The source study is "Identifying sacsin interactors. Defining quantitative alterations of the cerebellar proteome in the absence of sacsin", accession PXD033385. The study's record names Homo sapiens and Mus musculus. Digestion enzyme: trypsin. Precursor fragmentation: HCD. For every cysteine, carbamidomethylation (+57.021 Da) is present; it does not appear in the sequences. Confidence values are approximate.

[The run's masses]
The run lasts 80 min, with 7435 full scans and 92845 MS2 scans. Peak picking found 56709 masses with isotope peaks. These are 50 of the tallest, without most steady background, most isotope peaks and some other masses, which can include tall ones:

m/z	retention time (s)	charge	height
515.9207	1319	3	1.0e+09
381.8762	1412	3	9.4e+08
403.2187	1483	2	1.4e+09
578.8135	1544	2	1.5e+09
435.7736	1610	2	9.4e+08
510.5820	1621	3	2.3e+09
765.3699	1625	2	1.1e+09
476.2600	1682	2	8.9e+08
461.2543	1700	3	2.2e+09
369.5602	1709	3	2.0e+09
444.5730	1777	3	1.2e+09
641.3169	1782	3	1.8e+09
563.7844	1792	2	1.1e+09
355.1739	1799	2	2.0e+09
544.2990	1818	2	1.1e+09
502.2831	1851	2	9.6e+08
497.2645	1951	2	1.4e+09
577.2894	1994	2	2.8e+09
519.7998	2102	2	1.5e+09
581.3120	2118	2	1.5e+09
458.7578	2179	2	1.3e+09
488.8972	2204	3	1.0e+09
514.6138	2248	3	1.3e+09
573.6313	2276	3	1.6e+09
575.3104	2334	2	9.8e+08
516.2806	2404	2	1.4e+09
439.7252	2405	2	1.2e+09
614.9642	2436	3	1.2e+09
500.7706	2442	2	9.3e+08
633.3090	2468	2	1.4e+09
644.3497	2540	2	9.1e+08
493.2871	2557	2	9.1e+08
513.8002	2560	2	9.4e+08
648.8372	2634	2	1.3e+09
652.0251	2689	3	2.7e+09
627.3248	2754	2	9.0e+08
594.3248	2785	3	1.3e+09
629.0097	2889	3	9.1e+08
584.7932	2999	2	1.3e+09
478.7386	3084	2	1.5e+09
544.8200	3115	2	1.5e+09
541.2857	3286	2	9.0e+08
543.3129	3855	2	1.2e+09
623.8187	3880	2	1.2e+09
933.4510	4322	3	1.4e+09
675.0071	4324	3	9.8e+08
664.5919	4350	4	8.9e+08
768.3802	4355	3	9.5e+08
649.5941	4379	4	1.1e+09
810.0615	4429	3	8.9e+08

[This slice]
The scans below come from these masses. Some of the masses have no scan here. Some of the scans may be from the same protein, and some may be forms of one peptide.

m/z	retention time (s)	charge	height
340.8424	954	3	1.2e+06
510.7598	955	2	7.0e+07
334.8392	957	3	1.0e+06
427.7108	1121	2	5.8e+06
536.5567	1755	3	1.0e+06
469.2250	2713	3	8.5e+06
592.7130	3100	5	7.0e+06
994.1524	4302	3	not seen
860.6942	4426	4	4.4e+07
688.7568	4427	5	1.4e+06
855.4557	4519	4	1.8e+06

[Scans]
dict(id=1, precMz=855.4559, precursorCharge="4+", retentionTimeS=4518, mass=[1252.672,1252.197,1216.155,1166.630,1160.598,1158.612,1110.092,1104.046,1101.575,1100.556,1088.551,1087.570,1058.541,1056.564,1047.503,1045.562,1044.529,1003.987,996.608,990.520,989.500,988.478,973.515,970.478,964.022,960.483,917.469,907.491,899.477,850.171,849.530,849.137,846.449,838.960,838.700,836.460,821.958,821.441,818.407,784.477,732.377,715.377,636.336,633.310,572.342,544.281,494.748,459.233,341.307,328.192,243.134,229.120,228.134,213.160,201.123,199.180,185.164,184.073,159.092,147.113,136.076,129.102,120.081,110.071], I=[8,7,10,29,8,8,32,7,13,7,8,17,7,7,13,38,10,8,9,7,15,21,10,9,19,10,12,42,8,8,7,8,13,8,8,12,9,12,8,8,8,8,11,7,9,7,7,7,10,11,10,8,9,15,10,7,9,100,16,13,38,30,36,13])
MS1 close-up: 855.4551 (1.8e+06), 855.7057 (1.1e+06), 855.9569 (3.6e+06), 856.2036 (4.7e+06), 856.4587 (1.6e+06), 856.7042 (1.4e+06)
Possible peptides:
1. VGAGAPVYMAAVLEYLTAEILELAGNAARDNKK (90%)
Peak labels: 907.491 y17 2+, 136.076 Y immonium, 1045.562 y19 2+, 1110.092 y20 2+, 129.102 a2, 1166.630 y21 2+, 988.478 b11, 964.022 y18 2+, 1087.570 b12, 213.160 internal VL, 147.113 y1, 1101.575 y20-NH3 2+, 821.441 y15 2+, 917.469 b10, 243.134 internal LE, 1216.155 y22 2+, 973.515 y9, 228.134 b3, 185.164 internal VL-CO, 970.478 b11-H2O, 715.377 b8, 899.477 y8-NH3, 633.310 internal PVYMAA

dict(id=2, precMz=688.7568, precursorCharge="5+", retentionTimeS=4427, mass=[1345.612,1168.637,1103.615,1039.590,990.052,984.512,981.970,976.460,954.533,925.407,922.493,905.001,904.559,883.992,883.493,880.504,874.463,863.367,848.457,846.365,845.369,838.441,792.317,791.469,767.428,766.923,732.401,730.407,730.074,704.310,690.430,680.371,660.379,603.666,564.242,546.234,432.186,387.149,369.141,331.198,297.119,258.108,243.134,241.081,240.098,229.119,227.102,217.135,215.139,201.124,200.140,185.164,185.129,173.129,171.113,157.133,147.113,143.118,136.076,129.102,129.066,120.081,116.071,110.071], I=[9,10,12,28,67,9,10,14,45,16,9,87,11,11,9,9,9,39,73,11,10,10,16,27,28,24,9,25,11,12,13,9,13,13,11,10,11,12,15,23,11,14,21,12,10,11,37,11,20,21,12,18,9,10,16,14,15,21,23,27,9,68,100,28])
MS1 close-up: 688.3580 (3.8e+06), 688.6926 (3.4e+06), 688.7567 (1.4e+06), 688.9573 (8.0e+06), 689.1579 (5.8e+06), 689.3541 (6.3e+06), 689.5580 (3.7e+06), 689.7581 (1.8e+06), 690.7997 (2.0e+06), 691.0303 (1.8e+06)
Possible peptides:
1. QGQYSPMAIEEQVAVIYAGVRGYLDKLEPSK (90%)
Peak labels: 905.001 y16 2+, 848.457 y15 2+, 990.052 y18 2+, 954.533 y17 2+, 863.367 b8, 1039.590 y19 2+, 767.428 y14 2+ 13C, 129.102 y1-H2O, 766.923 y14 2+, 136.076 Y immonium, 331.198 y3, 147.113 y1, 369.141 internal EEQ-H2O, 976.460 b9, 660.379 y18 3+, 603.666 y16 3+, 387.149 internal EEQ, 1103.615 y20 2+, 564.242 b5, 297.119 b3-NH3, 846.365 b8-H2O 13C, 845.369 b8-H2O, 546.234 b5-H2O, 883.493 y24 3+

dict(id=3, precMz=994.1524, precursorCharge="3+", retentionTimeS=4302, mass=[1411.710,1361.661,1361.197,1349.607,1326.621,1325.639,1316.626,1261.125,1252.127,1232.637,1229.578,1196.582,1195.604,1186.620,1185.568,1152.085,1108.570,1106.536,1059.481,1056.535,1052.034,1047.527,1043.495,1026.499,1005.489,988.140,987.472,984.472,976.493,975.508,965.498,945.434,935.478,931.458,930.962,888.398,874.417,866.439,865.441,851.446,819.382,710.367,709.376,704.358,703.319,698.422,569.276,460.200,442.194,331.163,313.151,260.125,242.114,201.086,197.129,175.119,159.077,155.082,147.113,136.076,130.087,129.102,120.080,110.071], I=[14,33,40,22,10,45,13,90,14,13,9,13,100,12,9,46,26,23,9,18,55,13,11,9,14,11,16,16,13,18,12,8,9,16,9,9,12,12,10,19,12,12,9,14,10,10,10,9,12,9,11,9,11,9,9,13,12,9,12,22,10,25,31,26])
Possible peptides:
1. TGTAEMSSILEERILGADTSVDLEETGR (99%)
Peak labels: 1195.604 b23 2+, 1261.125 y23 2+, 1052.034 y19 2+, 1152.085 y21 2+, 1325.639 y24 2+, 1108.570 y20 2+, 1106.536 y10, 1349.607 y13, 987.472 y9-H2O, 931.458 y17 2+ 13C, 704.358 y6, 1411.710 y26 2+, 1005.489 y9, 1252.127 y23-H2O 2+, 175.119 y1, 1316.626 y24-H2O 2+, 442.194 b5-H2O, 1186.620 y22-H2O 2+, 159.077 b2, 819.382 y7, 866.439 y16 2+, 988.140 prec-H2O 3+, 313.151 b4-H2O, 242.114 b3-H2O, 930.962 y17 2+, 260.125 b3, 460.200 b5, 331.163 b4, 201.086 internal AE

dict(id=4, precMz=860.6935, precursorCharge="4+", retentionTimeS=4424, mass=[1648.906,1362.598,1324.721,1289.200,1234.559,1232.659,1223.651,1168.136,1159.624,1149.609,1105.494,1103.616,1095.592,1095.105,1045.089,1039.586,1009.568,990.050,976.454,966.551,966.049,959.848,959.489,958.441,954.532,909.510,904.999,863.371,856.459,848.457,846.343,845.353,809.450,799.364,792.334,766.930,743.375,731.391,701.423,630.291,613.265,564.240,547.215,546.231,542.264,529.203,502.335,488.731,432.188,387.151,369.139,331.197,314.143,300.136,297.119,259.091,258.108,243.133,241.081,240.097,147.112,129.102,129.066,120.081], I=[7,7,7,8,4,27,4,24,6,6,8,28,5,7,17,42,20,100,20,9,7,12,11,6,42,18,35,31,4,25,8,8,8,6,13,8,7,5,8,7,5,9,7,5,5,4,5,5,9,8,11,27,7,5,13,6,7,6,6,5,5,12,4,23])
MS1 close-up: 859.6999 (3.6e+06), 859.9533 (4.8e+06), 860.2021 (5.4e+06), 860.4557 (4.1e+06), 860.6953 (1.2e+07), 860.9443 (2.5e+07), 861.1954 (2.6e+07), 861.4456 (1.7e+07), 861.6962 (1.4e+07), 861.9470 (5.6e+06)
The same neutral mass as scan 2, in a different charge state and at about the same time. Shared peaks include that scan's y3, y14 2+, y15 2+, y16 2+, y17 2+, y18 2+, y19 2+ and y20 2+.
Possible peptides:
1. QGQYSPMAIEEQVAVIYAGVRGYLDKLEPSK (99%)
Peak labels: 990.050 y18 2+, 954.532 y17 2+, 1039.586 y19 2+, 904.999 y16 2+, 863.371 b8, 1103.616 y20 2+, 331.197 y3, 1232.659 y22 2+, 848.457 y15 2+, 1168.136 y21 2+, 976.454 b9, 297.119 b3-NH3, 792.334 b7, 129.102 y1-H2O, 369.139 internal EEQ-H2O, 564.240 b5, 845.353 b8-H2O, 1105.494 b10, 387.151 internal EEQ, 1289.200 y23 2+, 766.930 y14 2+, 846.343 b8-NH3, 701.423 y6, 1362.598 b12, 1095.105 y20-NH3 2+, 1324.721 y24 2+, 547.215 b5-NH3, 258.108 internal EQ, 314.143 b3, 958.441 b9-H2O, 259.091 internal EE, 243.133 internal IE, 1159.624 y21-NH3 2+, 1149.609 y10, 241.081 internal EE-H2O, 300.136 internal PMA, 546.231 b5-H2O, 147.112 y1, 240.097 internal EQ-H2O, 542.264 internal PMAIE, 1223.651 y22-H2O 2+, 129.066 internal AG

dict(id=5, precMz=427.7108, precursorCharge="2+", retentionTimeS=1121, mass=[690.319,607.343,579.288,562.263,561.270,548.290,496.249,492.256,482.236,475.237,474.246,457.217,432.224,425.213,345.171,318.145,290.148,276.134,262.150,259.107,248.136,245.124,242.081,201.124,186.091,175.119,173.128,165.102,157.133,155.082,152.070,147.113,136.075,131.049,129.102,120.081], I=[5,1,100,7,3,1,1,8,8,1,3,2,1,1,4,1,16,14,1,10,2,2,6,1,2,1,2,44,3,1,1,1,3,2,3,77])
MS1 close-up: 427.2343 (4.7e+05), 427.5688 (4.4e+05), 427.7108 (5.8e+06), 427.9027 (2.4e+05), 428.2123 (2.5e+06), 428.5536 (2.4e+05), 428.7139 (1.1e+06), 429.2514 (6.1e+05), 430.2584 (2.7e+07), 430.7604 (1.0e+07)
Possible peptides:
1. FQPGYRS (90%)
Peak labels: 579.288 y5, 120.081 F immonium, 290.148 y5 2+, 276.134 b2, 259.107 b2-NH3, 482.236 y4, 562.263 y5-NH3, 690.319 y6-NH3, 345.171 y6-H2O 2+, 474.246 internal PGYR, 136.075 Y immonium, 248.136 a2, 245.124 y2-NH3, 425.213 y3, 318.145 internal PGY, 155.082 internal PG, 262.150 y2

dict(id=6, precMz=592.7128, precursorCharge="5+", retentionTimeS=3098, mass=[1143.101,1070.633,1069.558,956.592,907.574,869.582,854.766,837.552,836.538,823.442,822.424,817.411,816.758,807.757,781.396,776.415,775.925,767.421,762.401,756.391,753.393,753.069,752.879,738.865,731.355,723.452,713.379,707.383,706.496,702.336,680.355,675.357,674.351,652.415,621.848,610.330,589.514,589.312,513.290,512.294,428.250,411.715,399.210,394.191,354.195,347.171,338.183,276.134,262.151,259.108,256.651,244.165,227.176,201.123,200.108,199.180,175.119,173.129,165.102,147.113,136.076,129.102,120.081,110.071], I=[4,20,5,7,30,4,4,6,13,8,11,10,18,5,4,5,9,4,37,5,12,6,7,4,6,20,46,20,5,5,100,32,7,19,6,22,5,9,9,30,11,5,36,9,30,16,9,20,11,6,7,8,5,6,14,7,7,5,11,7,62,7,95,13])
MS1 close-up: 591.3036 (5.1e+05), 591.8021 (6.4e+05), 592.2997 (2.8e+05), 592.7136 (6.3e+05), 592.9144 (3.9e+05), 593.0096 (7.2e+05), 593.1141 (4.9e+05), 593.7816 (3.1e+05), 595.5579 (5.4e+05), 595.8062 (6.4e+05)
Possible peptides:
1. Q[+0.9840]MSLLLRRPPGREAYPGDVFYLHSR (55%)
2. QMSLLLRRPPGREAYPGDVFYLHSR picked at isotope +1 (5%)
Either deamidation, or the instrument picked a heavier isotope.
Peak labels under the best match: 680.355 b18 3+, 120.081 F immonium, 136.076 Y immonium, 713.379 b19 3+, 762.401 b20 3+, 399.210 y3, 675.357 y5, 512.294 y4, 816.758 b21 3+, 200.108 y3 2+, 110.071 H immonium, 262.151 y2, 822.424 y6, 589.312 prec-NH3 5+, 338.183 y5 2+, 175.119 y1, 199.180 internal LL-CO, 256.651 y4 2+, 201.123 internal SL, 1069.558 b19 2+, 411.715 y6 2+, 589.514 prec-NH3 5+ 13C, 227.176 internal LL, 173.129 internal SL-CO, 1143.101 b20 2+

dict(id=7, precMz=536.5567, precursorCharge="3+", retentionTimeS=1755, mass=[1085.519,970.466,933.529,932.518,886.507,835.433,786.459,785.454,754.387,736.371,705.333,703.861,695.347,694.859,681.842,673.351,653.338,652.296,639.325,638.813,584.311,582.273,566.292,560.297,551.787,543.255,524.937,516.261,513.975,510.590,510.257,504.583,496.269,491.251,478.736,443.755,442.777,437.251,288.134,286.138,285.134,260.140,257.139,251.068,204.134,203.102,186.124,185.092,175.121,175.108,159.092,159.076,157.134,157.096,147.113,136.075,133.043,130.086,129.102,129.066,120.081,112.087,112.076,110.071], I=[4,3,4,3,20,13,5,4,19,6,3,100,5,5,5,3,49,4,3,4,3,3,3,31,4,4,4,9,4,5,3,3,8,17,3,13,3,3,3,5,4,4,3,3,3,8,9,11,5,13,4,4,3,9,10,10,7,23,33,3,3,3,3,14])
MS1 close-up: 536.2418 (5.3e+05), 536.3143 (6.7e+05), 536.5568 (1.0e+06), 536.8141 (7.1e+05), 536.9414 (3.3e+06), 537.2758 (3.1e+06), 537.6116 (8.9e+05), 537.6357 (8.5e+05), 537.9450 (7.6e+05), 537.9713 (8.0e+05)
Possible peptides:
1. SGCSMGEYFRDNGK (80%)
Peak labels: 129.102 y1-H2O, 130.086 y1-NH3, 147.113 y1, 136.075 Y immonium, 186.124 y2-H2O, 133.043 C(cam) immonium, 736.371 y6, 1085.519 y9, 652.296 y11 2+, 543.255 y9 2+, 204.134 y2, 112.087 R-NH3 immonium, 120.081 F immonium

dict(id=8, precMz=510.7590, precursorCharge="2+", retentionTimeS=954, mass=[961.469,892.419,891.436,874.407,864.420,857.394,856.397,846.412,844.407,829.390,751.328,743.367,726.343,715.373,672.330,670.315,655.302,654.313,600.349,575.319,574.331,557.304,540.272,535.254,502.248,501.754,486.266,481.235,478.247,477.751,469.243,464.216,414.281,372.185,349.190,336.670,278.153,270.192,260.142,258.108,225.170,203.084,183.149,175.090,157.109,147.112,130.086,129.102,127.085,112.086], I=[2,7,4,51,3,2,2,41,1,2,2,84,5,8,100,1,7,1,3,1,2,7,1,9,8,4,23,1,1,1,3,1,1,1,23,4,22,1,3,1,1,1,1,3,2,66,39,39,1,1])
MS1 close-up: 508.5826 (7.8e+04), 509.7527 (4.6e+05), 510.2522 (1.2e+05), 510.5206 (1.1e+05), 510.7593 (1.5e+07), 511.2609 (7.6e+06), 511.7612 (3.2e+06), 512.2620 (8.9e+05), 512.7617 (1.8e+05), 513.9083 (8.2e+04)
Possible peptides:
1. RLTDADAMK (99%)
Peak labels: 672.330 b6, 743.367 b7, 147.112 y1, 874.407 b8, 846.412 a8, 129.102 y1-H2O, 130.086 y1-NH3, 349.190 y3, 486.266 b4, 278.153 y2, 535.254 y5, 502.248 prec-NH3 2+, 715.373 a7, 655.302 b6-NH3, 557.304 b5, 726.343 b7-NH3, 501.754 prec-H2O 2+, 336.670 b6 2+, 260.142 y2-H2O, 175.090 internal AM-CO, 864.420 y8, 469.243 b4-NH3, 751.328 y7, 856.397 b8-H2O, 464.216 y4, 654.313 b6-H2O, 203.084 internal AM, 258.108 internal ADA, 270.192 b2, 112.086 R-NH3 immonium, 540.272 b5-NH3, 372.185 b7 2+

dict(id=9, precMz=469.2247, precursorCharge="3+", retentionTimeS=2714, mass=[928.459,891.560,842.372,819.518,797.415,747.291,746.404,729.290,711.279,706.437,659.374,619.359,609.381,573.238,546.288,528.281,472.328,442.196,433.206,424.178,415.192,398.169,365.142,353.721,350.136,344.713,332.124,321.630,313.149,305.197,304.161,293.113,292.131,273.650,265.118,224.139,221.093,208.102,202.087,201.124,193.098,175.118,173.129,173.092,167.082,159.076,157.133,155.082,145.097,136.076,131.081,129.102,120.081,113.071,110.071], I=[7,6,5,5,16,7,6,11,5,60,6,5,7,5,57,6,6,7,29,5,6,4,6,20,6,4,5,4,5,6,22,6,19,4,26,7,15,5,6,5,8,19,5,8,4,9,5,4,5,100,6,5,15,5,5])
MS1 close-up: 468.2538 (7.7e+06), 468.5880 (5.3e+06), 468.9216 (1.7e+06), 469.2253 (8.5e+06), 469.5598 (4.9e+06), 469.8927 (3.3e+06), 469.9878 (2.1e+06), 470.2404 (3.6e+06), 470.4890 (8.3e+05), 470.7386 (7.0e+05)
Possible peptides:
1. TGT[-18.0106]AEMSSILEER (40%)
2. TGTAEMS[-18.0106]SILEER (20%)
3. TGTAE[-18.0106]MSSILEER (20%)
4. T[-18.0106]GTAEMSSILEER (5%)
Positional isomers that this scan does not fully resolve.
Peak labels under the best match: 546.288 y4, 433.206 y3, 304.161 y2, 175.118 y1, 729.290 b8-H2O, 159.076 b2, 747.291 b8, 442.196 b5, 131.081 a2, 415.192 y3-H2O, 528.281 y4-H2O, 659.374 y5, 746.404 y6, 842.372 b9-H2O, 573.238 b6, 313.149 b4, 424.178 b5-H2O, 208.102 y3-H2O 2+, 273.650 y4 2+

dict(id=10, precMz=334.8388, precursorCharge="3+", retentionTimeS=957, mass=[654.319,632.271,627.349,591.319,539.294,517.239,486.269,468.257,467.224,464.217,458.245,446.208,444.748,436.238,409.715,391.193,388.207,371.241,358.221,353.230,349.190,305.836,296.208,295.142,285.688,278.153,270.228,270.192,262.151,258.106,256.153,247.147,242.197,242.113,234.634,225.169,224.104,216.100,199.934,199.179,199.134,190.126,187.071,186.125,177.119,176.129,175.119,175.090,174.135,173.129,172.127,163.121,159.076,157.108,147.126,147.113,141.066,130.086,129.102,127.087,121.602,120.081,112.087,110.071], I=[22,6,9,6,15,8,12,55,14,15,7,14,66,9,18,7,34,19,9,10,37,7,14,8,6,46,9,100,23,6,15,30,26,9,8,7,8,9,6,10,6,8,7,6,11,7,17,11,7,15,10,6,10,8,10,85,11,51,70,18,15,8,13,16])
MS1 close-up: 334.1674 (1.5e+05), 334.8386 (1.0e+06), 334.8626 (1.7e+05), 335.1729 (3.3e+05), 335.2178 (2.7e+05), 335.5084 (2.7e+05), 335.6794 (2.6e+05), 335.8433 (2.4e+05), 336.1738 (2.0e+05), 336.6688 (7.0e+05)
Against scan 8, this peptide measures about 18.01 Da lighter. The peaks in common include that scan's b2, y1, y2, y3 and y4. Shifted by that mass: that scan's b4 to 468.257, b5 to 539.294, b6 to 654.319.
Possible peptides:
1. RLTD[-18.0106]ADAMK (80%)
2. RLT[-18.0106]DADAMK (10%)
Positional isomers that this scan does not fully resolve.
Peak labels under the best match: 270.192 b2, 147.113 y1, 129.102 y1-H2O, 468.257 b4, 130.086 y1-NH3, 278.153 y2, 349.190 y3, 242.197 a2, 654.319 b6, 371.241 b3, 127.087 b2-NH3 2+, 539.294 b5, 464.217 y4, 446.208 y4-H2O, 112.087 R-NH3 immonium, 177.119 b3-H2O 2+, 159.076 internal AD-CO, 353.230 b3-H2O, 234.634 b4 2+, 517.239 y5-H2O, 187.071 internal AD, 632.271 y6, 186.125 b3 2+

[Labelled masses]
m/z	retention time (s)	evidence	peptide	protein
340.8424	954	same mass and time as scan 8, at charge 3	RLTDADAMK	Atp5f1a
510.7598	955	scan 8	RLTDADAMK	Atp5f1a
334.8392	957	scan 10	RLTD[-18.0106]ADAMK (site uncertain)	Atp5f1a
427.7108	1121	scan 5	FQPGYRS	Mapk1
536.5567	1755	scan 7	SGCSMGEYFRDNGK (uncertain)	Atp5f1a, if the peptide is right
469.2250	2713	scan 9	TGT[-18.0106]AEMSSILEER (site uncertain)	Atp5f1a
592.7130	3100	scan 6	Q[+0.9840]MSLLLRRPPGREAYPGDVFYLHSR (uncertain)	Atp5f1a, if the peptide is right
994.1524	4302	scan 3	TGTAEMSSILEERILGADTSVDLEETGR	Atp5f1a
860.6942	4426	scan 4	QGQYSPMAIEEQVAVIYAGVRGYLDKLEPSK	Atp5f1a
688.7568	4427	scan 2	QGQYSPMAIEEQVAVIYAGVRGYLDKLEPSK	Atp5f1a
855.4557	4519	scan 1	VGAGAPVYMAAVLEYLTAEILELAGNAARDNKK	Hist2h2aa1 (or a close relative)

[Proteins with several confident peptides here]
- Scans 2, 3, 4, 8, 9 and 10: 4 peptides of ATP synthase F(1) complex subunit alpha, mitochondrial (Atp5f1a, Q03265). These scans cover residues 46-73, 262-270 and 473-503 of its 553 residues. Scans 6 and 7 may belong here too.